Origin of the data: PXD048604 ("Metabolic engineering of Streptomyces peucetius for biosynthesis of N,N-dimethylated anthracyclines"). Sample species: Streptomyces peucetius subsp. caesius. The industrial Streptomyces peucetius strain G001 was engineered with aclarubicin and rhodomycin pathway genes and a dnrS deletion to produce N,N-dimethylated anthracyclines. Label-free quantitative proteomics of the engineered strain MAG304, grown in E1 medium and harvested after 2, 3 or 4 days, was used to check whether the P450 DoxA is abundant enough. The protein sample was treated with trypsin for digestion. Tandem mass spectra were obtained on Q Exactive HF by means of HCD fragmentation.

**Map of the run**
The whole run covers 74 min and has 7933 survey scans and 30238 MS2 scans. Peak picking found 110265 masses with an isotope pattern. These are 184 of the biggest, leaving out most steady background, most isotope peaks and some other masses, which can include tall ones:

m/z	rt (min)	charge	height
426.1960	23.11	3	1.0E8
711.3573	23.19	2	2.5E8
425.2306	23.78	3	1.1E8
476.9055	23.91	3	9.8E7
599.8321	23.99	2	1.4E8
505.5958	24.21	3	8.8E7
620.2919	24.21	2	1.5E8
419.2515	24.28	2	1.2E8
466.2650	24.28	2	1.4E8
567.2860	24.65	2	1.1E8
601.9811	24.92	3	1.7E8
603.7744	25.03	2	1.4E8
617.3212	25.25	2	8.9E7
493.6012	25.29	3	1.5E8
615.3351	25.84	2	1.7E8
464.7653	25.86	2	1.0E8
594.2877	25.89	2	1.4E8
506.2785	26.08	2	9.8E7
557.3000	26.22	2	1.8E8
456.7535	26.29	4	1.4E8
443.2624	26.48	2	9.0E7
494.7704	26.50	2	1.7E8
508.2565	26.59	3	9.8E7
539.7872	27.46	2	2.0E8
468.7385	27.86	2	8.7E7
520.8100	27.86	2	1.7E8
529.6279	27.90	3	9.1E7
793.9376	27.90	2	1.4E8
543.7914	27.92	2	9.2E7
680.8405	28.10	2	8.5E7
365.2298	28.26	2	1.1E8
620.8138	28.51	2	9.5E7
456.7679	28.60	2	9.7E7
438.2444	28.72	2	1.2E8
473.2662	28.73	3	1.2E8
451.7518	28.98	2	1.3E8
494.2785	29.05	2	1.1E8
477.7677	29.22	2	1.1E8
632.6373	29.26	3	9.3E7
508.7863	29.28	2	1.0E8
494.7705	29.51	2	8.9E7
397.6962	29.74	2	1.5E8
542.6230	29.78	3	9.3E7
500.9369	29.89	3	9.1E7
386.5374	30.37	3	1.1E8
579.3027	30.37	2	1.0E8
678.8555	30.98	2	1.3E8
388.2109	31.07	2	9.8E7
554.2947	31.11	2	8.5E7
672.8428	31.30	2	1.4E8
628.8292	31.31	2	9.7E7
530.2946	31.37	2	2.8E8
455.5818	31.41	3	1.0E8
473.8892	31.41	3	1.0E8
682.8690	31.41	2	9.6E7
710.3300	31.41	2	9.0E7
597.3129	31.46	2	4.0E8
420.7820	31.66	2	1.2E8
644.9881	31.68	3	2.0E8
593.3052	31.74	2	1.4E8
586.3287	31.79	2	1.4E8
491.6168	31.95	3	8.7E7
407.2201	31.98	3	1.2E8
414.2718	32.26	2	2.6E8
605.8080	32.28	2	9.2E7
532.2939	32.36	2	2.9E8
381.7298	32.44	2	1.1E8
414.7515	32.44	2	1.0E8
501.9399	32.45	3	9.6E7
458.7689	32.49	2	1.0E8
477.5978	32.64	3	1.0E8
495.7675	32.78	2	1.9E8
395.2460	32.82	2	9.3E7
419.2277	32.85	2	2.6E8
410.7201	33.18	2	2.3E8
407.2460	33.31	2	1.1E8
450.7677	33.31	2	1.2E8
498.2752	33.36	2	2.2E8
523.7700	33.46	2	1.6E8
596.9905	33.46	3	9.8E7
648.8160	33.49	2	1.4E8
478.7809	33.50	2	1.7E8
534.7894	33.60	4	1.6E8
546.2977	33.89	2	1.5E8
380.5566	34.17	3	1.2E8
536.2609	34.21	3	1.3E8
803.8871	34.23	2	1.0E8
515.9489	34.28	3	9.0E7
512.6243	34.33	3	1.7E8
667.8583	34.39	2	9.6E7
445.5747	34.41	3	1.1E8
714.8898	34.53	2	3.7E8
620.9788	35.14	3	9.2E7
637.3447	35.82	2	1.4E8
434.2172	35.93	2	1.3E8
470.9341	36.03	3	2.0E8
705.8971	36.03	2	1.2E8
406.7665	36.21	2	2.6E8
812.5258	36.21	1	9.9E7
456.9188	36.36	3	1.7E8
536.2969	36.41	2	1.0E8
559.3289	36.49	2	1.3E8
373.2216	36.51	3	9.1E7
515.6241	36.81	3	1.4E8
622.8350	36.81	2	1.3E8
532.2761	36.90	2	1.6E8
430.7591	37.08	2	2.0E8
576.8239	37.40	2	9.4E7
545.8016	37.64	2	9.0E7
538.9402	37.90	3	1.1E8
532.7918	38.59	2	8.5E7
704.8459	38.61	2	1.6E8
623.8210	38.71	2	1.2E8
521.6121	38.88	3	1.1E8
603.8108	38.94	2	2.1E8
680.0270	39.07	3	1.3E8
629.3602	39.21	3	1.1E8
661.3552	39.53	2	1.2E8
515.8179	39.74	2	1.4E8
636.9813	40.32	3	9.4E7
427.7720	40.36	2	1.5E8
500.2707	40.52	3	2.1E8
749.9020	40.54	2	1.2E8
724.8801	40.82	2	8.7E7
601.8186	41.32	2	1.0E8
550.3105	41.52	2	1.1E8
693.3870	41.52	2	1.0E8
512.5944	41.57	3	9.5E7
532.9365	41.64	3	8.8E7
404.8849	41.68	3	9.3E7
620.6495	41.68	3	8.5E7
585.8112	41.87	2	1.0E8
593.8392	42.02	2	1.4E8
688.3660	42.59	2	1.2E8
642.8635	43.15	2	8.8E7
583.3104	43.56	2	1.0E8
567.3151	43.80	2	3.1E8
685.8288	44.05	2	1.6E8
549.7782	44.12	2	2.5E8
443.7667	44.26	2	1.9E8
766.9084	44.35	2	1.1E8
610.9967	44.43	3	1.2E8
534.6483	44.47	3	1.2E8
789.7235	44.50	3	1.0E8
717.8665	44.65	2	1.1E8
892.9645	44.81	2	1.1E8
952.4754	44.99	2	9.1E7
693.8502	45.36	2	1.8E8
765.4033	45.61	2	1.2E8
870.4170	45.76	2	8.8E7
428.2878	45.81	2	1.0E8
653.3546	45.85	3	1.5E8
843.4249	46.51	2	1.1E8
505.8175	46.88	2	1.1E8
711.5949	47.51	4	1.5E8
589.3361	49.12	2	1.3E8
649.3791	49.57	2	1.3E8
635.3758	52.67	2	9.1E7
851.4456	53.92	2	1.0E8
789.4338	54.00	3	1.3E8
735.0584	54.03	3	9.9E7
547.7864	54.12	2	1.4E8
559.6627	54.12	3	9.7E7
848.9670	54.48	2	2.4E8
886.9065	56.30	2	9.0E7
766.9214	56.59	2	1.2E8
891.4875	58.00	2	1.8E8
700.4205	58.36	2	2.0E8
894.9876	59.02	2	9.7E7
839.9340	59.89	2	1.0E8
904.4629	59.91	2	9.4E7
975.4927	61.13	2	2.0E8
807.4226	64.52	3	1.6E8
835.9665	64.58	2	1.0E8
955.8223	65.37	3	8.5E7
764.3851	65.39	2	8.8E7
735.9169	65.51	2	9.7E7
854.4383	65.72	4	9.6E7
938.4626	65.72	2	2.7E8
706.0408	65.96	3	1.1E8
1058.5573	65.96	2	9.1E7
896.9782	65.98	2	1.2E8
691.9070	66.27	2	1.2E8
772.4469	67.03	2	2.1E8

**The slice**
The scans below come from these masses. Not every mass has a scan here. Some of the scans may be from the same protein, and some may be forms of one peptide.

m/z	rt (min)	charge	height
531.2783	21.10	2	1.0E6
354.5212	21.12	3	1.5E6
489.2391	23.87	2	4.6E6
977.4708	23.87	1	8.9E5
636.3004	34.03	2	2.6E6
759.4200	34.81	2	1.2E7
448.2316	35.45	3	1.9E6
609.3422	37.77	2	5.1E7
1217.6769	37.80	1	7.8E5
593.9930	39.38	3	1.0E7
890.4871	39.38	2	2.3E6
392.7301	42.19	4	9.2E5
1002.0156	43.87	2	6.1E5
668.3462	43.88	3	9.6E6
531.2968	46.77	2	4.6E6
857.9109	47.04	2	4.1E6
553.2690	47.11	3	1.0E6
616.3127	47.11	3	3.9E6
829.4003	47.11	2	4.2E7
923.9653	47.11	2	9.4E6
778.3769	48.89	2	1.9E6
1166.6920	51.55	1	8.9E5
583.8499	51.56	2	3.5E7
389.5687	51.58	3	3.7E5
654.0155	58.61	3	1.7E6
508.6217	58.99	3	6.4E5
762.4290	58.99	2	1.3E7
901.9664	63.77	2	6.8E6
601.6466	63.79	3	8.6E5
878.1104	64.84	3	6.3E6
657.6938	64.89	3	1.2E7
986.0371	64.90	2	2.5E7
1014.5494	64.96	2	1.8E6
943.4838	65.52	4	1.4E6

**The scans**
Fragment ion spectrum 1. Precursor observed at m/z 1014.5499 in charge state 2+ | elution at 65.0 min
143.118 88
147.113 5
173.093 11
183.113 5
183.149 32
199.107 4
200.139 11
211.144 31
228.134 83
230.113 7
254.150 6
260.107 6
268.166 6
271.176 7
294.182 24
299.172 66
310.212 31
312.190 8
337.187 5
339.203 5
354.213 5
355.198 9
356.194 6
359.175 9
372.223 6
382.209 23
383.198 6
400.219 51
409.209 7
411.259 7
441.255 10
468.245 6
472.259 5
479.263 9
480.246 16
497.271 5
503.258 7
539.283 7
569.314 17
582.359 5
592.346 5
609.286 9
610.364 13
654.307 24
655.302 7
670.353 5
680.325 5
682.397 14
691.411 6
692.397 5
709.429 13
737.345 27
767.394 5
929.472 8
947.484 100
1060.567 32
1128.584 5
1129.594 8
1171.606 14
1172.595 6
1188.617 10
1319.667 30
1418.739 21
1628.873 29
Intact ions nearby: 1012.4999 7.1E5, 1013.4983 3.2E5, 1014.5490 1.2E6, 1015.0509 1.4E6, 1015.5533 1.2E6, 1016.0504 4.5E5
Suggested sequence: (+57.02)-LGATPIVMQLPIGAEADFK
Probability correct: 70%
Close rivals: another sequence or form, 30%
Fragment matches: 147.113 = y1, 294.182 = y2, 409.209 = y3, 480.246 = y4, 609.286 = y5, 680.325 = y6, 737.345 = y7, 947.484 = y9, 1060.567 = y10, 1188.617 = y11, 1319.667 = y12, 1418.739 = y13, 1628.873 = y15, 228.134 = b2, 299.172 = b3, 400.219 = b4, 497.271 = b5, 709.429 = b7, 929.472 = y9-H2O, 1171.606 = y11-NH3, 382.209 = b4-H2O, 479.263 = b5-H2O, 592.346 = b6-H2O, 691.411 = b7-H2O, 143.118 = a1, 200.139 = a2, 271.176 = a3, 372.223 = a4, 173.093 = internal-AT, 183.149 = internal-PI-CO, 199.107 = internal-TP, 211.144 = internal-PI, 230.113 = internal-GAT, 260.107 = internal-MQ, 268.166 = internal-PIG, 310.212 = internal-PIV, 312.190 = internal-TPI, 339.203 = internal-QLP, 359.175 = internal-VMQ, 411.259 = internal-TPIV, 441.255 = internal-PIVM, 468.245 = internal-PIGAE, 472.259 = internal-IVMQ, 539.283 = internal-PIGAEA, 569.314 = internal-PIVMQ, 682.397 = internal-PIVMQL

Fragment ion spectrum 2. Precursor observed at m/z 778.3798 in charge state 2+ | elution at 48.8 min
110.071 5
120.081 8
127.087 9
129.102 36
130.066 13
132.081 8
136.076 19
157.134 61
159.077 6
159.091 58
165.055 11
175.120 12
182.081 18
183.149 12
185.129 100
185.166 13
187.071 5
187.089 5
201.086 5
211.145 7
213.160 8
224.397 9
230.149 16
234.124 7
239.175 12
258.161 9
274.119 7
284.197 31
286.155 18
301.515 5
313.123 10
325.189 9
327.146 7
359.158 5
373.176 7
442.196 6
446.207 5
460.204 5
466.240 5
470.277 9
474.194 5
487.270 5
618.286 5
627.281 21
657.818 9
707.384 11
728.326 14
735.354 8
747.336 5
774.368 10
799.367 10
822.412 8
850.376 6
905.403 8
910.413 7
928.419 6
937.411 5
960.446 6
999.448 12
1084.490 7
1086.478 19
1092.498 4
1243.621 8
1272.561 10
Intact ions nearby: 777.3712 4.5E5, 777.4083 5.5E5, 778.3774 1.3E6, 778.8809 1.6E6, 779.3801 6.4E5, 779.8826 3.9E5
Suggested sequence: ALVWSAEATKGEMY
Probability correct: 99%
Close rivals: n/a
Fragment matches: 182.081 = y1, 313.123 = y2, 627.281 = y5, 728.326 = y6, 799.367 = y7, 999.448 = y9, 1086.478 = y10, 1272.561 = y11, 185.129 = b2, 284.197 = b3, 470.277 = b4, 157.134 = a2, 159.077 = internal-SA, 185.166 = internal-LV-CO, 187.071 = internal-GE, 201.086 = internal-AE, 213.160 = internal-LV, 230.149 = internal-TK, 258.161 = internal-VW-CO, 274.119 = internal-WS, 286.155 = internal-VW, 359.158 = internal-SAEA, 446.207 = internal-KGEM, 136.076 = imm. Y, 159.091 = imm. W

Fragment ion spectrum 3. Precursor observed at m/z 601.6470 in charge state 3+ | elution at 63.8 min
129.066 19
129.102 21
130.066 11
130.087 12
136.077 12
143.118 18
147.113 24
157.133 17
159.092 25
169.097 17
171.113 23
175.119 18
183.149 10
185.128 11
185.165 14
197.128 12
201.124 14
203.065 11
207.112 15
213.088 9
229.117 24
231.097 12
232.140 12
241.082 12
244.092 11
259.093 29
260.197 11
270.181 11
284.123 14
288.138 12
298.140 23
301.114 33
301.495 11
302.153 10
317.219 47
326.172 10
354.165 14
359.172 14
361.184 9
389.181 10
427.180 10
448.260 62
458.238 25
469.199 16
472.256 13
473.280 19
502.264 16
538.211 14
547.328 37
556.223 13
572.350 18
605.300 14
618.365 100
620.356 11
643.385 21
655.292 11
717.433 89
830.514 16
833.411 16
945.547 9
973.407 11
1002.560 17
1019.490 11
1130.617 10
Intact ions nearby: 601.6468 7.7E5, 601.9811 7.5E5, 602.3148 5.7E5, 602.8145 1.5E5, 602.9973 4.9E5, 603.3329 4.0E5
Suggested sequence: EEIDSVGAGDIVAVMGLK
Probability correct: 99%
Close rivals: n/a
Fragment matches: 147.113 = y1, 260.197 = y2, 317.219 = y3, 448.260 = y4, 547.328 = y5, 618.365 = y6, 717.433 = y7, 830.514 = y8, 945.547 = y9, 473.280 = y9^2, 1002.560 = y10, 1130.617 = y12, 259.093 = b2, 973.407 = b10, 129.102 = y1-H2O, 130.087 = y1-NH3, 241.082 = b2-H2O, 354.165 = b3-H2O, 556.223 = b5-H2O, 655.292 = b6-H2O, 231.097 = a2, 129.066 = internal-GA, 143.118 = internal-VA-CO, 171.113 = internal-VA, 201.124 = internal-ID-CO, 203.065 = internal-DS, 229.117 = internal-ID, 244.092 = internal-AGD, 270.181 = internal-VAV, 288.138 = internal-VMG, 301.114 = internal-GAGD, 302.153 = internal-AVM, 359.172 = internal-AVMG

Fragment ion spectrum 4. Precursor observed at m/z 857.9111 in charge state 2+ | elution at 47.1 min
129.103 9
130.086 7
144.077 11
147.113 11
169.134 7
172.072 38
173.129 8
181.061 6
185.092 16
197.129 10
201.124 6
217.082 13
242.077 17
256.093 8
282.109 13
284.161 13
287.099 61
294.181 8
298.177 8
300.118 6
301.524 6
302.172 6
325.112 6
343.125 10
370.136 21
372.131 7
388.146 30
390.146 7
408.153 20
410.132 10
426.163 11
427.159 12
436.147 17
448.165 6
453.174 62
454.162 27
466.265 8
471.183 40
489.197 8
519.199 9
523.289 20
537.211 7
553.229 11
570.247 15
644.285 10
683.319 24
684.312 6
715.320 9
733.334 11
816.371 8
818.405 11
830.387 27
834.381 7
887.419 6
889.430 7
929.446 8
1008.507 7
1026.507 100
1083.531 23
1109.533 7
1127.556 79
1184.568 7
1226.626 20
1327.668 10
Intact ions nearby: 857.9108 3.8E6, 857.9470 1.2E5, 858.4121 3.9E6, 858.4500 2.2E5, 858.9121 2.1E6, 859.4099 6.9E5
Suggested sequence: (+57.02)-GGDTTVTPVFC(+57.02)GTAFK
Probability correct: 75%
Close rivals: another sequence or form, 25%
Fragment matches: 147.113 = y1, 294.181 = y2, 466.265 = y4, 523.289 = y5, 683.319 = y6, 830.387 = y7, 929.446 = y8, 1026.507 = y9, 1127.556 = y10, 1226.626 = y11, 1327.668 = y12, 172.072 = b2, 287.099 = b3, 388.146 = b4, 489.197 = b5, 129.103 = y1-H2O, 130.086 = y1-NH3, 1008.507 = y9-H2O, 370.136 = b4-H2O, 471.183 = b5-H2O, 570.247 = b6-H2O, 144.077 = a2, 169.134 = internal-PV-CO, 173.129 = internal-TV-CO, 197.129 = internal-PV, 201.124 = internal-TV, 217.082 = internal-DT, 284.161 = internal-TTV-H2O, 298.177 = internal-VTP, 302.172 = internal-TTV, 390.146 = internal-C(+57.02)GTA

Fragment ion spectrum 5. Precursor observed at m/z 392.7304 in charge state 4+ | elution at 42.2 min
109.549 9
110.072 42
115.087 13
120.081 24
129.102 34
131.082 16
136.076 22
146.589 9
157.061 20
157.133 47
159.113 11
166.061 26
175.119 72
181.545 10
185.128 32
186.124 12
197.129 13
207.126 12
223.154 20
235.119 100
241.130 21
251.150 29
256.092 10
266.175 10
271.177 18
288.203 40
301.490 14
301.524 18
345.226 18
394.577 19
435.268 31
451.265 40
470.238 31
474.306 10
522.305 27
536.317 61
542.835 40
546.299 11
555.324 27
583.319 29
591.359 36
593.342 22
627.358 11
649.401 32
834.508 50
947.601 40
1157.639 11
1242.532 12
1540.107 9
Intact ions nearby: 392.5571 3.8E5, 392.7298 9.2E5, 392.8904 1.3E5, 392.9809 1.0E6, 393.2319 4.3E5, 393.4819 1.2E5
Suggested sequence: IASDPHLGKLTFIR
Probability correct: 99%
Close rivals: n/a
Fragment matches: 175.119 = y1, 288.203 = y2, 435.268 = y3, 536.317 = y4, 649.401 = y5, 834.508 = y7, 947.601 = y8, 474.306 = y8^2, 542.835 = y9^2, 591.359 = y10^2, 394.577 = y10^3, 185.128 = b2, 271.177 = y2-NH3, 157.133 = a2, 186.124 = internal-GK, 207.126 = internal-PH-CO, 223.154 = internal-HL-CO, 235.119 = internal-PH, 251.150 = internal-HL, 110.072 = imm. H, 120.081 = imm. F

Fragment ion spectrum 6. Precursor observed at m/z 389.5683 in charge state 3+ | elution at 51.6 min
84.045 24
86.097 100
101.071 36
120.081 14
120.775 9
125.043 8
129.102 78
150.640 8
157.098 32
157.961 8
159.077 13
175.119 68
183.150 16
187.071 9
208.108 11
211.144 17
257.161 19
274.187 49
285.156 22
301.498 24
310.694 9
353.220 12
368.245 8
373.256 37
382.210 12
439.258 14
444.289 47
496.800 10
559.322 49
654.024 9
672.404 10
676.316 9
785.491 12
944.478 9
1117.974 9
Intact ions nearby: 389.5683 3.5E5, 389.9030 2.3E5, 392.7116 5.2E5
Suggested sequence: GVQPLLDAVVR
Probability correct: 99%
Close rivals: n/a
Fragment matches: 175.119 = y1, 274.187 = y2, 373.256 = y3, 444.289 = y4, 559.322 = y5, 672.404 = y6, 785.491 = y7, 157.098 = b2, 285.156 = b3, 382.210 = b4, 496.800 = y9-H2O^2, 129.102 = a2, 257.161 = a3, 159.077 = internal-DA-CO, 183.150 = internal-PL-CO, 187.071 = internal-DA, 211.144 = internal-PL, 439.258 = internal-PLLD, 84.045 = imm. Q-NH3, 86.097 = imm. L/I, 101.071 = imm. Q

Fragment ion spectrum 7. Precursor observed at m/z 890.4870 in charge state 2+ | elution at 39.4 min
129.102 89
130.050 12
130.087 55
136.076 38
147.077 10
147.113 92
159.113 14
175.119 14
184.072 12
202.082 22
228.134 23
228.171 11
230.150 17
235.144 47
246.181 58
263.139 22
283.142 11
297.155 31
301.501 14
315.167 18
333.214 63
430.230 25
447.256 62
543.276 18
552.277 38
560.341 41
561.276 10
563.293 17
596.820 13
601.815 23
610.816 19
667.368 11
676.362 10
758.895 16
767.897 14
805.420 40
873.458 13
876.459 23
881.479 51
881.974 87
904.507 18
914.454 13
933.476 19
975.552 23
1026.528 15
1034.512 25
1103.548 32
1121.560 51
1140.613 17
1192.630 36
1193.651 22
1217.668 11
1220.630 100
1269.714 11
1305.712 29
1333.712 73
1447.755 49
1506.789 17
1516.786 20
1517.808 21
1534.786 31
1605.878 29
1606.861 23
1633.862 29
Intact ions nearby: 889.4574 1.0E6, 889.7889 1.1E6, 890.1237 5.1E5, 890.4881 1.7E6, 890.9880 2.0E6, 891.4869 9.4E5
Suggested sequence: VYSGRLEAGTSVLNSVK
Probability correct: 99%
Close rivals: n/a
Fragment matches: 147.113 = y1, 246.181 = y2, 333.214 = y3, 447.256 = y4, 560.341 = y5, 904.507 = y9, 975.552 = y10, 1217.668 = y12, 263.139 = b2, 563.293 = b5, 805.420 = b7, 876.459 = b8, 933.476 = b9, 1121.560 = b11, 1220.630 = b12, 610.816 = b12^2, 1333.712 = b13, 1447.755 = b14, 1534.786 = b15, 767.897 = b15^2, 1633.862 = b16, 129.102 = y1-H2O, 130.087 = y1-NH3, 228.171 = y2-H2O, 430.230 = y4-NH3, 1103.548 = b11-H2O, 552.277 = b11-H2O^2, 601.815 = b12-H2O^2, 1516.786 = b15-H2O, 758.895 = b15-H2O^2, 235.144 = a2, 1192.630 = a12, 1305.712 = a13, 1506.789 = a15, 881.479 = prec-H2O^2, 881.974 = prec-NH3^2, 184.072 = internal-NS-H2O, 202.082 = internal-NS, 228.134 = internal-LN, 297.155 = internal-LNS-H2O, 315.167 = internal-LNS, 136.076 = imm. Y

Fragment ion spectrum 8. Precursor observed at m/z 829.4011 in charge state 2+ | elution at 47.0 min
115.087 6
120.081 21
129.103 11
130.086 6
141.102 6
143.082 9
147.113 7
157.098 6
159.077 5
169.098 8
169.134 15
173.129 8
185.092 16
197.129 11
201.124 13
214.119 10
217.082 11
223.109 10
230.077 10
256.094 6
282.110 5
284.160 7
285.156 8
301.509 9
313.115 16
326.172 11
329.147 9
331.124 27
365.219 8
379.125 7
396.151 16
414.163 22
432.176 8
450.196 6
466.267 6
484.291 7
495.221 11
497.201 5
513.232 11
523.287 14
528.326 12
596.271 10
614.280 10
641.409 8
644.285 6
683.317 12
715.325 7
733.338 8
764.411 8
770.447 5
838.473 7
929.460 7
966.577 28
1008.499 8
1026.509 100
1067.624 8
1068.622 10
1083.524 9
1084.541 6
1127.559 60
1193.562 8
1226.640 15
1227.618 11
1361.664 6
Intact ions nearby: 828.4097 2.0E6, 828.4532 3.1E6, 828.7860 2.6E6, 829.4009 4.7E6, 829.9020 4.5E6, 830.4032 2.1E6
Suggested sequence: GGDTTVTPVFC(+57.02)GTAFK
Probability correct: 99%
Close rivals: n/a
Fragment matches: 147.113 = y1, 365.219 = y3, 466.267 = y4, 523.287 = y5, 683.317 = y6, 929.460 = y8, 1026.509 = y9, 1127.559 = y10, 1226.640 = y11, 230.077 = b3, 331.124 = b4, 432.176 = b5, 129.103 = y1-H2O, 130.086 = y1-NH3, 1008.499 = y9-H2O, 313.115 = b4-H2O, 414.163 = b5-H2O, 513.232 = b6-H2O, 614.280 = b7-H2O, 159.077 = internal-GT, 169.134 = internal-PV-CO, 173.129 = internal-TV-CO, 197.129 = internal-PV, 201.124 = internal-TV, 217.082 = internal-DT, 120.081 = imm. F

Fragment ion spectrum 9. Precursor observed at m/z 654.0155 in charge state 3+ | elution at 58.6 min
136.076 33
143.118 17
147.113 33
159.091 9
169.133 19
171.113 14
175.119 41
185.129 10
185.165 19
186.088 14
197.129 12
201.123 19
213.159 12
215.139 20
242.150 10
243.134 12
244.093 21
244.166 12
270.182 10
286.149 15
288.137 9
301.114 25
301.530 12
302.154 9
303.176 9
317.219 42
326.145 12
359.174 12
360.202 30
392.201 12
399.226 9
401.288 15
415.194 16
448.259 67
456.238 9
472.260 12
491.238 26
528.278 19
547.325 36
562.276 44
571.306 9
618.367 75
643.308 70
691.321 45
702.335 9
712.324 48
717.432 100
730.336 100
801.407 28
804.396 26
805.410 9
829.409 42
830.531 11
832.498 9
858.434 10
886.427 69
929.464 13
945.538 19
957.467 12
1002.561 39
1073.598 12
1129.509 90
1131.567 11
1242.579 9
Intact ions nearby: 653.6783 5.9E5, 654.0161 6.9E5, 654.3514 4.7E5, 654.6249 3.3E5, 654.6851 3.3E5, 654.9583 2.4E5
Suggested sequence: REEIDSVGAGDIVAVMGLK as its M+1 isotope
Probability correct: 99%
Close rivals: n/a
Fragment matches: 147.113 = y1, 317.219 = y3, 448.259 = y4, 547.325 = y5, 618.367 = y6, 717.432 = y7, 830.531 = y8, 945.538 = y9, 1002.561 = y10, 1073.598 = y11, 286.149 = b2, 415.194 = b3, 528.278 = b4, 643.308 = b5, 730.336 = b6, 829.409 = b7, 886.427 = b8, 957.467 = b9, 1129.509 = b11, 1242.579 = b12, 712.324 = b6-H2O, 801.407 = a7, 858.434 = a8, 929.464 = a9, 143.118 = internal-VA-CO, 171.113 = internal-VA, 185.165 = internal-IV-CO, 186.088 = internal-GAG, 213.159 = internal-IV, 215.139 = internal-EI-CO, 243.134 = internal-EI, 244.093 = internal-AGD, 270.182 = internal-VAV, 288.137 = internal-VMG, 301.114 = internal-GAGD, 302.154 = internal-AVM, 359.174 = internal-AVMG, 399.226 = internal-DIVA

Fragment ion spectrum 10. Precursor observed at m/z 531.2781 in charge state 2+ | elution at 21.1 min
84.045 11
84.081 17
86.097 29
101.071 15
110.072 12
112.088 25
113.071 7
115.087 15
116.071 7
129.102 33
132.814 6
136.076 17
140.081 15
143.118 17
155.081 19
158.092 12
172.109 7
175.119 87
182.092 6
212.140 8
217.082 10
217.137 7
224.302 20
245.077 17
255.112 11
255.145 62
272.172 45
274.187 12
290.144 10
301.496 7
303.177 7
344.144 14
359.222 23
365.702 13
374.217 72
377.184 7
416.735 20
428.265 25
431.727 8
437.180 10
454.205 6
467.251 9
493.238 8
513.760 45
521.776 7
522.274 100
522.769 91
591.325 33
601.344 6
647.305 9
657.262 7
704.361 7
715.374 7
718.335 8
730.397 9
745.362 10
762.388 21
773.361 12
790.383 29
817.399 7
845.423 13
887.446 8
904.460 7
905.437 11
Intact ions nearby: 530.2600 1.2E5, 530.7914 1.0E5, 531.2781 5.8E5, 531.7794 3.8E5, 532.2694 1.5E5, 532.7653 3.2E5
Suggested sequence: QADRYGVPR
Probability correct: 99%
Close rivals: n/a
Fragment matches: 175.119 = y1, 272.172 = y2, 428.265 = y4, 591.325 = y5, 374.217 = y6^2, 431.727 = y7^2, 467.251 = y8^2, 790.383 = b7, 887.446 = b8, 158.092 = y1-NH3, 255.145 = y2-NH3, 730.397 = y6-NH3, 365.702 = y6-NH3^2, 845.423 = y7-NH3, 182.092 = b2-H2O, 454.205 = b4-NH3, 773.361 = b7-NH3, 101.071 = a1, 172.109 = a2, 762.388 = a7, 522.274 = prec-H2O^2, 522.769 = prec-NH3^2, 84.045 = imm. Q-NH3, 112.088 = imm. R-NH3, 136.076 = imm. Y

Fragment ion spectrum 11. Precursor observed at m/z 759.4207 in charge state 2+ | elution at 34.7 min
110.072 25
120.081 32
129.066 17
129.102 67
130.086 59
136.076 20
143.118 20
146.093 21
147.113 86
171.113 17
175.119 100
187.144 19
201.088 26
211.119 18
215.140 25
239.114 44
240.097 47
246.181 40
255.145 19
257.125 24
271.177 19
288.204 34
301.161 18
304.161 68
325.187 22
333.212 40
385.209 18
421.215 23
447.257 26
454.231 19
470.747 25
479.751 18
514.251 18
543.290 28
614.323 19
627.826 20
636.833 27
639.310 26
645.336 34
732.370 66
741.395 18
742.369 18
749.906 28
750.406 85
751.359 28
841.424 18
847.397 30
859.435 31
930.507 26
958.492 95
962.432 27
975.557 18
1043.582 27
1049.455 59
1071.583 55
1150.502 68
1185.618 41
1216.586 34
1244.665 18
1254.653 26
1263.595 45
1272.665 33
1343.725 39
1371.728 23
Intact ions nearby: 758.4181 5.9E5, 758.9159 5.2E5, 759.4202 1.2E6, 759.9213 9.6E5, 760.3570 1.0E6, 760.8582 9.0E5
Relative to scan 7, the neutral mass is about 262.13 Da lighter. Recurring here: scan 7's y1, y2, y3, y4 and y10. Shifted by that mass: scan 7's b5 to 301.161 (b3 here), b7 to 543.290 (b5 here), b8 to 614.323 (b6 here), b11 to 859.435 (b9 here), b12 to 958.492 (b10 here).
Suggested sequence: SGRLEAGTSVLNSVK
Probability correct: 99%
Close rivals: n/a
Fragment matches: 147.113 = y1, 246.181 = y2, 333.212 = y3, 447.257 = y4, 975.557 = y10, 301.161 = b3, 543.290 = b5, 614.323 = b6, 859.435 = b9, 958.492 = b10, 479.751 = b10^2, 1071.583 = b11, 1185.618 = b12, 1272.665 = b13, 636.833 = b13^2, 1371.728 = b14, 129.102 = y1-H2O, 130.086 = y1-NH3, 841.424 = b9-H2O, 421.215 = b9-H2O^2, 470.747 = b10-H2O^2, 1254.653 = b13-H2O, 627.826 = b13-H2O^2, 930.507 = a10, 1043.582 = a11, 1244.665 = a13, 1343.725 = a14, 750.406 = prec-H2O^2

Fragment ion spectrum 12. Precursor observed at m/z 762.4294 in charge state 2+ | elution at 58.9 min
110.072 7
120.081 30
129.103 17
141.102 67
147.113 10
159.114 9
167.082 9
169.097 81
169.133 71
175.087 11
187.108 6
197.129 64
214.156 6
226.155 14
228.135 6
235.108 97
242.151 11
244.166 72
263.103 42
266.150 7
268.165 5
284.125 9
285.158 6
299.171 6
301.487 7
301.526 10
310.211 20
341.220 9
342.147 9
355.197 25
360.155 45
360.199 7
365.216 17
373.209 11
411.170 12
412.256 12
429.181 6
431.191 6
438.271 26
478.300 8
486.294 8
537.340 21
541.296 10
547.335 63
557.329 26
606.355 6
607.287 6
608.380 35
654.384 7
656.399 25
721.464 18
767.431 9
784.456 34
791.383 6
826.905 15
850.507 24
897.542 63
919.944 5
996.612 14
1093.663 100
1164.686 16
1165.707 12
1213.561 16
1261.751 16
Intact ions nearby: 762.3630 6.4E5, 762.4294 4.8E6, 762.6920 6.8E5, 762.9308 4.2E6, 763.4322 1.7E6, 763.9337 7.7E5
Suggested sequence: DFPAPVIQVAIEPK
Probability correct: 99%
Close rivals: n/a
Fragment matches: 147.113 = y1, 244.166 = y2, 373.209 = y3, 486.294 = y4, 557.329 = y5, 656.399 = y6, 784.456 = y7, 897.542 = y8, 996.612 = y9, 1093.663 = y10, 547.335 = y10^2, 1261.751 = y12, 263.103 = b2, 360.155 = b3, 431.191 = b4, 129.103 = y1-H2O, 226.155 = y2-H2O, 355.197 = y3-H2O, 767.431 = y7-NH3, 342.147 = b3-H2O, 235.108 = a2, 141.102 = internal-PA-CO, 169.097 = internal-PA, 169.133 = internal-PV-CO, 197.129 = internal-PV, 214.156 = internal-IQ-CO, 228.135 = internal-QV, 242.151 = internal-IQ, 266.150 = internal-PAP, 268.165 = internal-APV, 299.171 = internal-QVA, 310.211 = internal-PVI, 341.220 = internal-VIQ, 365.216 = internal-PAPV, 412.256 = internal-IQVA, 438.271 = internal-PVIQ, 478.300 = internal-PAPVI, 537.340 = internal-PVIQV, 608.380 = internal-PVIQVA, 120.081 = imm. F

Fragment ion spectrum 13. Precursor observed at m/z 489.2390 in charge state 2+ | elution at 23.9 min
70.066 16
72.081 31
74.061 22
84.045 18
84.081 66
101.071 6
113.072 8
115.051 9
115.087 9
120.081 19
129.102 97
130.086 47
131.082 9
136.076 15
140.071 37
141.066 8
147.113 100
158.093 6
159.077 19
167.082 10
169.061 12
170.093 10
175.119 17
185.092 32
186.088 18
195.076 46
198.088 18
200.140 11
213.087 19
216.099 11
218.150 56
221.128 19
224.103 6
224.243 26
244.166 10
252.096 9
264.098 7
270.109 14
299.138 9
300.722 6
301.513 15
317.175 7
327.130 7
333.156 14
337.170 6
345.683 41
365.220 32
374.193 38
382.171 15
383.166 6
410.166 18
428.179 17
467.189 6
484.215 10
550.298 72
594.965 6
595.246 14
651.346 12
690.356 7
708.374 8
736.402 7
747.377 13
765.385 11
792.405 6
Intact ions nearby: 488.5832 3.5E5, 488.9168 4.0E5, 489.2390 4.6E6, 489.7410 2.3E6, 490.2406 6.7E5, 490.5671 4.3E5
Suggested sequence: (-17.03)-QTGGTGQFAK
Probability correct: 99%
Close rivals: n/a
Fragment matches: 147.113 = y1, 218.150 = y2, 365.220 = y3, 550.298 = y5, 651.346 = y6, 708.374 = y7, 765.385 = y8, 213.087 = b2, 270.109 = b3, 327.130 = b4, 428.179 = b5, 129.102 = y1-H2O, 130.086 = y1-NH3, 200.140 = y2-H2O, 317.175 = y6-H2O^2, 690.356 = y7-H2O, 345.683 = y7-H2O^2, 747.377 = y8-H2O, 374.193 = y8-H2O^2, 195.076 = b2-H2O, 252.096 = b3-H2O, 410.166 = b5-H2O, 467.189 = b6-H2O, 595.246 = b7-H2O, 84.045 = a1, 185.092 = a2, 299.138 = a4, 115.051 = internal-GG, 131.082 = internal-TG-CO, 141.066 = internal-TG-H2O, 158.093 = internal-GQ-CO, 159.077 = internal-TG, 186.088 = internal-GQ, 198.088 = internal-TGG-H2O, 216.099 = internal-TGG, 333.156 = internal-GQF, 74.061 = imm. T, 84.081 = imm. K-NH3, 101.071 = imm. Q, 120.081 = imm. F

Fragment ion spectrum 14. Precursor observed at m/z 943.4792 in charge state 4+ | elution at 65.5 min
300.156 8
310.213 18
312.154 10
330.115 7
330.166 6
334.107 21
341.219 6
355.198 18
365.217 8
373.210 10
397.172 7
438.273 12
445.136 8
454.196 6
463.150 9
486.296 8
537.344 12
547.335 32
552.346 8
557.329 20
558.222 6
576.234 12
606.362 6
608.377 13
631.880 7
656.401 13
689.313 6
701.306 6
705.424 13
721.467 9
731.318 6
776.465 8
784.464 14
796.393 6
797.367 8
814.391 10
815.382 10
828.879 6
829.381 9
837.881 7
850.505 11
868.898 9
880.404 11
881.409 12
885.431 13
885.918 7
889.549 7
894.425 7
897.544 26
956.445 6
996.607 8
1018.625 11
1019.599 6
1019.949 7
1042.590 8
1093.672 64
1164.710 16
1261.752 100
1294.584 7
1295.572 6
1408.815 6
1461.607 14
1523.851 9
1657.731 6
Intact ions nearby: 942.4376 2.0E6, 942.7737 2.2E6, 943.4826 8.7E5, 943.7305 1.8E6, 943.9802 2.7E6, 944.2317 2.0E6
Against scan 12, the neutral mass is about 2247.04 Da heavier. Recurring here: that scan's y5, y6, y7, y8, y9, y10, y10^2 and y12.
Suggested sequence: QTTTGETLC(+57.02)DEKNPVILESMDFPAPVIQVAIEPK
Probability correct: 90%
Close rivals: n/a
Fragment matches: 373.210 = y3, 486.296 = y4, 557.329 = y5, 656.401 = y6, 784.464 = y7, 897.544 = y8, 996.607 = y9, 1093.672 = y10, 547.335 = y10^2, 1164.710 = y11, 1261.752 = y12, 1408.815 = y13, 1523.851 = y14, 837.881 = b15^2, 894.425 = b16^2, 355.198 = y3-H2O, 701.306 = b7-H2O, 814.391 = b8-H2O, 815.382 = b8-NH3, 1461.607 = b13-NH3, 731.318 = b13-NH3^2, 1657.731 = b15-NH3, 828.879 = b15-H2O^2, 829.381 = b15-NH3^2, 885.431 = b16-H2O^2, 885.918 = b16-NH3^2, 1295.572 = b23-NH3^2, 310.213 = internal-PVI, 312.154 = internal-LES-H2O, 330.166 = internal-LES, 334.107 = internal-SMD, 341.219 = internal-VIQ, 365.217 = internal-PAPV, 438.273 = internal-PVIQ, 463.150 = internal-ESMD, 537.344 = internal-PVIQV, 606.362 = internal-PAPVIQ, 608.377 = internal-PVIQVA

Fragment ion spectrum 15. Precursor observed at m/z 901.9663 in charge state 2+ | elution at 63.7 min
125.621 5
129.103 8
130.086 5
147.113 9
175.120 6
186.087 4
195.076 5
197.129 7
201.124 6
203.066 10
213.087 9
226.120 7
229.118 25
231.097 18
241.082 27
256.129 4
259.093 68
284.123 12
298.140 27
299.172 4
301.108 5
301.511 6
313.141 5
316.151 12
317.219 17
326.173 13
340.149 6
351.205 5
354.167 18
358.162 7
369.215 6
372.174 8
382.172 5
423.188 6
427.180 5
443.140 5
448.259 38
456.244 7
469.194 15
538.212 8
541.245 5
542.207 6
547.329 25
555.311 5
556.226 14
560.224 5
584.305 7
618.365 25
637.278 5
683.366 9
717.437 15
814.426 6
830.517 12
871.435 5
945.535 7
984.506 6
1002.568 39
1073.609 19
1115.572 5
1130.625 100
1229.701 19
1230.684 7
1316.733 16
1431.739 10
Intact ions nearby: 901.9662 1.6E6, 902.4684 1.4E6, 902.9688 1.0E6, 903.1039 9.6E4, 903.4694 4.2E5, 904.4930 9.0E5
The same neutral mass as scan 3, at another charge and at about the same time. Recurring here: that scan's y4, y5, y6, y7, y8, y9, y10 and y12.
Suggested sequence: EEIDSVGAGDIVAVMGLK
Probability correct: 99%
Close rivals: n/a
Fragment matches: 147.113 = y1, 317.219 = y3, 448.259 = y4, 547.329 = y5, 618.365 = y6, 717.437 = y7, 830.517 = y8, 945.535 = y9, 1002.568 = y10, 1073.609 = y11, 1130.625 = y12, 1229.701 = y13, 1316.733 = y14, 1431.739 = y15, 259.093 = b2, 372.174 = b3, 129.103 = y1-H2O, 130.086 = y1-NH3, 241.082 = b2-H2O, 354.167 = b3-H2O, 469.194 = b4-H2O, 556.226 = b5-H2O, 231.097 = a2, 186.087 = internal-GAG, 201.124 = internal-ID-CO, 203.066 = internal-DS, 229.118 = internal-ID, 298.140 = internal-IDS-H2O, 316.151 = internal-IDS, 340.149 = internal-EID-H2O, 358.162 = internal-EID

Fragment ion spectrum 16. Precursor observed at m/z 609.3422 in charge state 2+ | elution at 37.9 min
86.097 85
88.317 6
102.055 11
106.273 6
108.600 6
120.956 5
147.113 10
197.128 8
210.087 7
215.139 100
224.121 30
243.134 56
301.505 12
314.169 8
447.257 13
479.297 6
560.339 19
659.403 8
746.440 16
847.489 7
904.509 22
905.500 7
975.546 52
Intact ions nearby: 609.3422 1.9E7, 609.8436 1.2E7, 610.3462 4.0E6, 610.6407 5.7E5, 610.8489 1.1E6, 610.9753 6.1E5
Compared with scan 11, the neutral mass is about 300.16 Da lighter. Shared peaks include scan 11's y1, y4 and y10. Shifted by that mass: scan 11's b5 to 243.134 (b2 here), b6 to 314.169 (b3 here).
Suggested sequence: LEAGTSVLNSVK
Probability correct: 99%
Close rivals: n/a
Fragment matches: 147.113 = y1, 447.257 = y4, 560.339 = y5, 659.403 = y6, 746.440 = y7, 847.489 = y8, 904.509 = y9, 975.546 = y10, 243.134 = b2, 314.169 = b3, 215.139 = a2, 86.097 = imm. L/I, 102.055 = imm. E

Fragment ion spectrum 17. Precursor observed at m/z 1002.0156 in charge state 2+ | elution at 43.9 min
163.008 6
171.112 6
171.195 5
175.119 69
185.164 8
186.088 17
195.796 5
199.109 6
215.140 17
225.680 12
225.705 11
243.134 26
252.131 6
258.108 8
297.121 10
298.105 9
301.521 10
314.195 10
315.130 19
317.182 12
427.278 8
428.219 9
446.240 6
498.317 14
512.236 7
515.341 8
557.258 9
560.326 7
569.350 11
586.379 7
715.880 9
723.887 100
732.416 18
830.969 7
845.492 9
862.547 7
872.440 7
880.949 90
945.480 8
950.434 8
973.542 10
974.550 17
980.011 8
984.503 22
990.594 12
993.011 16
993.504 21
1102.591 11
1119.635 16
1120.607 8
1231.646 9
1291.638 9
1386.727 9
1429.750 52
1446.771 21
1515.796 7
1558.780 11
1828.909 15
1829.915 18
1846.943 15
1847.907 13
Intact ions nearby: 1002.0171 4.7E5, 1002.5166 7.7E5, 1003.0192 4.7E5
Suggested sequence: LEGQEPTEEQLYAAIRR
Probability correct: 99%
Close rivals: n/a
Fragment matches: 175.119 = y1, 515.341 = y4, 586.379 = y5, 990.594 = y8, 1119.635 = y9, 560.326 = y9^2, 1446.771 = y12, 723.887 = y12^2, 880.949 = y15^2, 945.480 = y16^2, 243.134 = b2, 428.219 = b4, 557.258 = b5, 1828.909 = b16, 314.195 = y2-NH3, 427.278 = y3-NH3, 498.317 = y4-NH3, 569.350 = y5-NH3, 732.416 = y6-NH3, 845.492 = y7-NH3, 1102.591 = y9-NH3, 1231.646 = y10-NH3, 1429.750 = y12-NH3, 1558.780 = y13-NH3, 872.440 = y15-NH3^2, 215.140 = a2, 993.011 = prec-H2O^2, 993.504 = prec-NH3^2, 171.112 = internal-PT-CO, 186.088 = internal-GQ, 199.109 = internal-PT, 258.108 = internal-QE, 297.121 = internal-EGQ-H2O, 315.130 = internal-EGQ, 1829.915 = b16 M+1

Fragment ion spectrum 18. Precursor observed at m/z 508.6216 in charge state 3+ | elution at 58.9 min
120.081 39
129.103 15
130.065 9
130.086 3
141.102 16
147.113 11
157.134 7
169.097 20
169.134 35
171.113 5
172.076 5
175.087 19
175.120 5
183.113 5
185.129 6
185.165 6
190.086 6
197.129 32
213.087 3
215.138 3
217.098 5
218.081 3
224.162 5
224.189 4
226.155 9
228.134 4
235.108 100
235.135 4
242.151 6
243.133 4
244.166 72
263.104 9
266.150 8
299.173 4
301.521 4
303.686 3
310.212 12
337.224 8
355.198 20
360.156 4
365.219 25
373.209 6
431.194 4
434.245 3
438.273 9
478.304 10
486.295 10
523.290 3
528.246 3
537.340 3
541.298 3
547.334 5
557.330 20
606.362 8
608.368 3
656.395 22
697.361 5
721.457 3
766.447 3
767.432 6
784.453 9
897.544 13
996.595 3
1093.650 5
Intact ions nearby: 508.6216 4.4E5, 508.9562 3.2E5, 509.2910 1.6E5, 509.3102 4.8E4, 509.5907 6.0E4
Same neutral mass as scan 12, in a different charge state and at about the same time. The peaks in common include scan 12's y2, y3, y4, y5, y6, y7, y8 and y10^2.
Suggested sequence: DFPAPVIQVAIEPK
Probability correct: 99%
Close rivals: n/a
Fragment matches: 147.113 = y1, 244.166 = y2, 373.209 = y3, 486.295 = y4, 557.330 = y5, 656.395 = y6, 784.453 = y7, 897.544 = y8, 547.334 = y10^2, 263.104 = b2, 360.156 = b3, 431.194 = b4, 528.246 = b5, 129.103 = y1-H2O, 130.086 = y1-NH3, 226.155 = y2-H2O, 355.198 = y3-H2O, 235.135 = y4-NH3^2, 766.447 = y7-H2O, 767.432 = y7-NH3, 235.108 = a2, 141.102 = internal-PA-CO, 157.134 = internal-AI-CO, 169.097 = internal-PA, 169.134 = internal-PV-CO, 171.113 = internal-VA, 185.129 = internal-AI, 197.129 = internal-PV, 215.138 = internal-IE-CO, 228.134 = internal-QV, 242.151 = internal-IQ, 243.133 = internal-IE, 266.150 = internal-PAP, 299.173 = internal-QVA, 310.212 = internal-PVI, 365.219 = internal-PAPV, 438.273 = internal-PVIQ, 478.304 = internal-PAPVI, 537.340 = internal-PVIQV, 606.362 = internal-PAPVIQ, 120.081 = imm. F

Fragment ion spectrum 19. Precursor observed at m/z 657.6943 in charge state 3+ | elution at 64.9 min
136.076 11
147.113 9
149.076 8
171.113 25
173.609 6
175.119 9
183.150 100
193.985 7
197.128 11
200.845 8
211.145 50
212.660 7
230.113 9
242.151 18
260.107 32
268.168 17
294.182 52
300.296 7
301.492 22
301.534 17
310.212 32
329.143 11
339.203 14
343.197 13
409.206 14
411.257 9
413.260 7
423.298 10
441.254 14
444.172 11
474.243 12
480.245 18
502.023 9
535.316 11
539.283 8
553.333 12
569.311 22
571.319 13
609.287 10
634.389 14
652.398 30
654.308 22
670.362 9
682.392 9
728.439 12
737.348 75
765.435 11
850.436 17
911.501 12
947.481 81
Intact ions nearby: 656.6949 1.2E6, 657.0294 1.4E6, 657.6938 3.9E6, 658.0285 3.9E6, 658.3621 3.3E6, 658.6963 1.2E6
Suggested sequence: LGATPIVMQLPIGAEADFK
Probability correct: 99%
Close rivals: n/a
Fragment matches: 147.113 = y1, 294.182 = y2, 409.206 = y3, 480.245 = y4, 609.287 = y5, 737.348 = y7, 850.436 = y8, 947.481 = y9, 474.243 = y9^2, 171.113 = b2, 242.151 = b3, 343.197 = b4, 553.333 = b6, 652.398 = b7, 911.501 = b9, 535.316 = b6-H2O, 634.389 = b7-H2O, 765.435 = b8-H2O, 183.150 = internal-PI-CO, 211.145 = internal-PI, 230.113 = internal-GAT, 260.107 = internal-MQ, 268.168 = internal-PIG, 310.212 = internal-PIV, 329.143 = internal-GAEA, 339.203 = internal-QLP, 411.257 = internal-TPIV, 441.254 = internal-PIVM, 539.283 = internal-PIGAEA, 569.311 = internal-PIVMQ, 682.392 = internal-PIVMQL

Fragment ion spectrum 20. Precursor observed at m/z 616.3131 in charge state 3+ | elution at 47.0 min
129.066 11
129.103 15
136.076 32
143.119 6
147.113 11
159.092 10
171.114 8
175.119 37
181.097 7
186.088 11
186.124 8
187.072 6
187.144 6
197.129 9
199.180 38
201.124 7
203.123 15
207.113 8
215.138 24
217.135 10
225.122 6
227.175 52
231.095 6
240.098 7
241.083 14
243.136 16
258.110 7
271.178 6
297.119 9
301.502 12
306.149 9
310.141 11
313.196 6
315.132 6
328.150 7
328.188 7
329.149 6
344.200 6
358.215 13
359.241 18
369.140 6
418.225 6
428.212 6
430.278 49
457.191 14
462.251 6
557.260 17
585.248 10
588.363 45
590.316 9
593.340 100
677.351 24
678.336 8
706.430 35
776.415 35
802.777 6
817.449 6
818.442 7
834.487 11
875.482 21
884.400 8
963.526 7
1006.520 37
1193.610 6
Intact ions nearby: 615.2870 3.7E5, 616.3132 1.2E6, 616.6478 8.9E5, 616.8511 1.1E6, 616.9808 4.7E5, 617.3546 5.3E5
Against scan 17, this peptide measures about 156.10 Da lighter. Recurring here: scan 17's b2, b4, b5 and y1. Shifted by that mass: that scan's y4 to 359.241 (y3 here), y5 to 430.278 (y4 here), y8 to 834.487 (y7 here), y9 to 963.526 (y8 here).
Suggested sequence: LEGQEPTEEQLYAAIR
Probability correct: 99%
Close rivals: n/a
Fragment matches: 175.119 = y1, 359.241 = y3, 430.278 = y4, 593.340 = y5, 706.430 = y6, 834.487 = y7, 963.526 = y8, 1193.610 = y10, 243.136 = b2, 428.212 = b4, 557.260 = b5, 884.400 = b8, 271.178 = y2-NH3, 817.449 = y7-NH3, 225.122 = b2-H2O, 215.138 = a2, 297.119 = internal-EGQ-H2O, 310.141 = internal-EPT-H2O, 315.132 = internal-EGQ, 328.150 = internal-EPT, 457.191 = internal-EPTE, 585.248 = internal-PTEEQ, 136.076 = imm. Y

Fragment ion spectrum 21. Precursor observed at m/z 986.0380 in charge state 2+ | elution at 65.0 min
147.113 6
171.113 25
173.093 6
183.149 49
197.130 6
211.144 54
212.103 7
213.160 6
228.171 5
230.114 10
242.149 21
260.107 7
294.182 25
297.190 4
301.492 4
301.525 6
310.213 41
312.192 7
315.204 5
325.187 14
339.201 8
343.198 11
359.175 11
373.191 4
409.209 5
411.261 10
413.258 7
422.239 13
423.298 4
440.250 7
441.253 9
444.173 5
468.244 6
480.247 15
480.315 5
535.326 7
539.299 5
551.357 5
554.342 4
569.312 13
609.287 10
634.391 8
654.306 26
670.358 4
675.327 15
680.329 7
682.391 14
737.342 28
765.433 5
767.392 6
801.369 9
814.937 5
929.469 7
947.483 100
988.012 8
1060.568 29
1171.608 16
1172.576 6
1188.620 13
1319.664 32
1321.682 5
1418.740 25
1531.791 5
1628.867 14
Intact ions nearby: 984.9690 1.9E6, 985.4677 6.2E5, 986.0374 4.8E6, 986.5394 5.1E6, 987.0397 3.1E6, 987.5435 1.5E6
Same neutral mass as scan 19, in a different charge state and at about the same time. The peaks in common include scan 19's b4, y1, y2, y3, y4, y5, y7 and y9.
Suggested sequence: LGATPIVMQLPIGAEADFK
Probability correct: 99%
Close rivals: n/a
Fragment matches: 147.113 = y1, 294.182 = y2, 409.209 = y3, 480.247 = y4, 609.287 = y5, 680.329 = y6, 737.342 = y7, 947.483 = y9, 1060.568 = y10, 1188.620 = y11, 1319.664 = y12, 1418.740 = y13, 1628.867 = y15, 814.937 = y15^2, 171.113 = b2, 242.149 = b3, 343.198 = b4, 440.250 = b5, 929.469 = y9-H2O, 1171.608 = y11-NH3, 325.187 = b4-H2O, 422.239 = b5-H2O, 535.326 = b6-H2O, 634.391 = b7-H2O, 765.433 = b8-H2O, 315.204 = a4, 173.093 = internal-AT, 183.149 = internal-PI-CO, 211.144 = internal-PI, 212.103 = internal-GAT-H2O, 213.160 = internal-IV, 230.114 = internal-GAT, 260.107 = internal-MQ, 310.213 = internal-PIV, 312.192 = internal-TPI, 339.201 = internal-QLP, 359.175 = internal-VMQ, 373.191 = internal-MQL, 411.261 = internal-TPIV, 441.253 = internal-PIVM, 468.244 = internal-PIGAE, 569.312 = internal-PIVMQ, 682.391 = internal-PIVMQL

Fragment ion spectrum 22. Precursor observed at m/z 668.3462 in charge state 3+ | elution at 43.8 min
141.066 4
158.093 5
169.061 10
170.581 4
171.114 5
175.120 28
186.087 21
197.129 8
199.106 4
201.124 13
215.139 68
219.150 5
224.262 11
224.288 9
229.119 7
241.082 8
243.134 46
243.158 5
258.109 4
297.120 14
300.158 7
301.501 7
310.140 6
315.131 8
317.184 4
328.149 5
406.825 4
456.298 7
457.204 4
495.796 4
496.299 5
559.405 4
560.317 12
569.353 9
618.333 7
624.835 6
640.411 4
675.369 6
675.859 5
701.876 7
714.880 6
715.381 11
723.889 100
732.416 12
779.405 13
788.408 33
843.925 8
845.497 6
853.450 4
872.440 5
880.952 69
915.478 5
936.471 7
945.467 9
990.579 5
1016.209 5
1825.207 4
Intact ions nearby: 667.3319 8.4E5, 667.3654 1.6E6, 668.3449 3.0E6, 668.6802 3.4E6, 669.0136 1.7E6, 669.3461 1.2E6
The same neutral mass as scan 17, in a different charge state and at about the same time. The peaks in common include that scan's b2, y1, y8, y9^2, y12^2, y15^2 and y16^2.
Suggested sequence: LEGQEPTEEQLYAAIRR
Probability correct: 99%
Close rivals: n/a
Fragment matches: 175.120 = y1, 990.579 = y8, 495.796 = y8^2, 560.317 = y9^2, 624.835 = y10^2, 675.369 = y11^2, 723.889 = y12^2, 788.408 = y13^2, 880.952 = y15^2, 945.467 = y16^2, 243.134 = b2, 300.158 = b3, 158.093 = y1-NH3, 569.353 = y5-NH3, 732.416 = y6-NH3, 845.497 = y7-NH3, 714.880 = y12-H2O^2, 715.381 = y12-NH3^2, 779.405 = y13-H2O^2, 843.925 = y14-NH3^2, 872.440 = y15-NH3^2, 936.471 = y16-H2O^2, 215.139 = a2, 171.114 = internal-PT-CO, 186.087 = internal-GQ, 199.106 = internal-PT, 258.109 = internal-QE, 297.120 = internal-EGQ-H2O, 310.140 = internal-EPT-H2O, 315.131 = internal-EGQ, 328.149 = internal-EPT, 496.299 = y8^2 M+1

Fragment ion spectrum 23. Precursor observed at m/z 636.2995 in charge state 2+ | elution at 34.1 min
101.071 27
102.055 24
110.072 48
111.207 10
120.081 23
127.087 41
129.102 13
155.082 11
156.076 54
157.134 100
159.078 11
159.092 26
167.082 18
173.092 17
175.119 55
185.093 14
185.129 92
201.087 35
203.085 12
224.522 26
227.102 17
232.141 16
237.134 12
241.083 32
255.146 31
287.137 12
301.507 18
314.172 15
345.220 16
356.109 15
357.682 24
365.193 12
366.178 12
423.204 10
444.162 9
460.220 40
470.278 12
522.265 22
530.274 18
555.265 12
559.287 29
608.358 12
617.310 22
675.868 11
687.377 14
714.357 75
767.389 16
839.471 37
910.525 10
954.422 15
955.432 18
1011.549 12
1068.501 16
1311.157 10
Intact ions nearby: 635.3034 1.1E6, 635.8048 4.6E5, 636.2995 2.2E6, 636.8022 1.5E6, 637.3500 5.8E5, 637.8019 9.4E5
Suggested sequence: LAEEDPSFQVH
Probability correct: 99%
Close rivals: n/a
Fragment matches: 156.076 = y1, 255.146 = y2, 530.274 = y4, 617.310 = y5, 714.357 = y6, 357.682 = y6^2, 185.129 = b2, 314.172 = b3, 237.134 = y2-H2O, 365.193 = y3-H2O, 366.178 = y3-NH3, 157.134 = a2, 460.220 = internal-PSFQ, 559.287 = internal-PSFQV, 101.071 = imm. Q, 102.055 = imm. E, 110.072 = imm. H, 120.081 = imm. F

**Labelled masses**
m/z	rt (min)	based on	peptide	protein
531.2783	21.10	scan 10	QADRYGVPR	fusA
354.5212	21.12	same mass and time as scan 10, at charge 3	QADRYGVPR	fusA
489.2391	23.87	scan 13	(-17.03)-QTGGTGQFAK	fusA
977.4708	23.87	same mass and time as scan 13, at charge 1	(-17.03)-QTGGTGQFAK	fusA
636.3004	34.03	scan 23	LAEEDPSFQVH	fusA
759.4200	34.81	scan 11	SGRLEAGTSVLNSVK	fusA
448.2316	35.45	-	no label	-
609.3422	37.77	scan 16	LEAGTSVLNSVK	fusA
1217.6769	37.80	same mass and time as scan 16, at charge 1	LEAGTSVLNSVK	fusA
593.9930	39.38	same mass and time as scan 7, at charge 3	VYSGRLEAGTSVLNSVK	fusA
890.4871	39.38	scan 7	VYSGRLEAGTSVLNSVK	fusA
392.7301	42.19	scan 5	IASDPHLGKLTFIR	fusA
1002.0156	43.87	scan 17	LEGQEPTEEQLYAAIRR	fusA
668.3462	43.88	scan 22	LEGQEPTEEQLYAAIRR	fusA
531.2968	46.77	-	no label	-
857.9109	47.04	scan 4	(+57.02)-GGDTTVTPVFC(+57.02)GTAFK (uncertain)	fusA, if the peptide is right
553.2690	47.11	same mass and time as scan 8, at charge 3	GGDTTVTPVFC(+57.02)GTAFK	fusA
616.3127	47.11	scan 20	LEGQEPTEEQLYAAIR	fusA
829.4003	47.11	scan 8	GGDTTVTPVFC(+57.02)GTAFK	fusA
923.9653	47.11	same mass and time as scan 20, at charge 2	LEGQEPTEEQLYAAIR	fusA
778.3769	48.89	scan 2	ALVWSAEATKGEMY	fusA
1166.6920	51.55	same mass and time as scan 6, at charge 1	GVQPLLDAVVR	fusA
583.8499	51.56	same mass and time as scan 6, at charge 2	GVQPLLDAVVR	fusA
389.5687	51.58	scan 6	GVQPLLDAVVR	fusA
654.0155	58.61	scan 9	REEIDSVGAGDIVAVMGLK as its M+1 isotope	fusA
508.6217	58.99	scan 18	DFPAPVIQVAIEPK	fusA
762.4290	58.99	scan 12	DFPAPVIQVAIEPK	fusA
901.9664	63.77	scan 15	EEIDSVGAGDIVAVMGLK	fusA
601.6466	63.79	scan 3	EEIDSVGAGDIVAVMGLK	fusA
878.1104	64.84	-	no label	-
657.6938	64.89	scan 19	LGATPIVMQLPIGAEADFK	fusA
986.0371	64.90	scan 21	LGATPIVMQLPIGAEADFK	fusA
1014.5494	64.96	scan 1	(+57.02)-LGATPIVMQLPIGAEADFK (uncertain)	fusA, if the peptide is right
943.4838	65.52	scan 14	QTTTGETLC(+57.02)DEKNPVILESMDFPAPVIQVAIEPK	fusA

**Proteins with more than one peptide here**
- Scans 2, 3, 5, 6, 7, 8, 9, 10, 11, 12, 13, 14, 15, 16, 17, 18, 19, 20, 21, 22 and 23: 17 peptides of Elongation factor G (fusA, A0ABY6IAE1). These scans cover residues 127-135, 160-178, 188-201, 237-253, 261-276, 279-289, 329-359, 376-428, 443-453 and 513-522 of its 708 residues. Scans 1 and 4 may belong here too.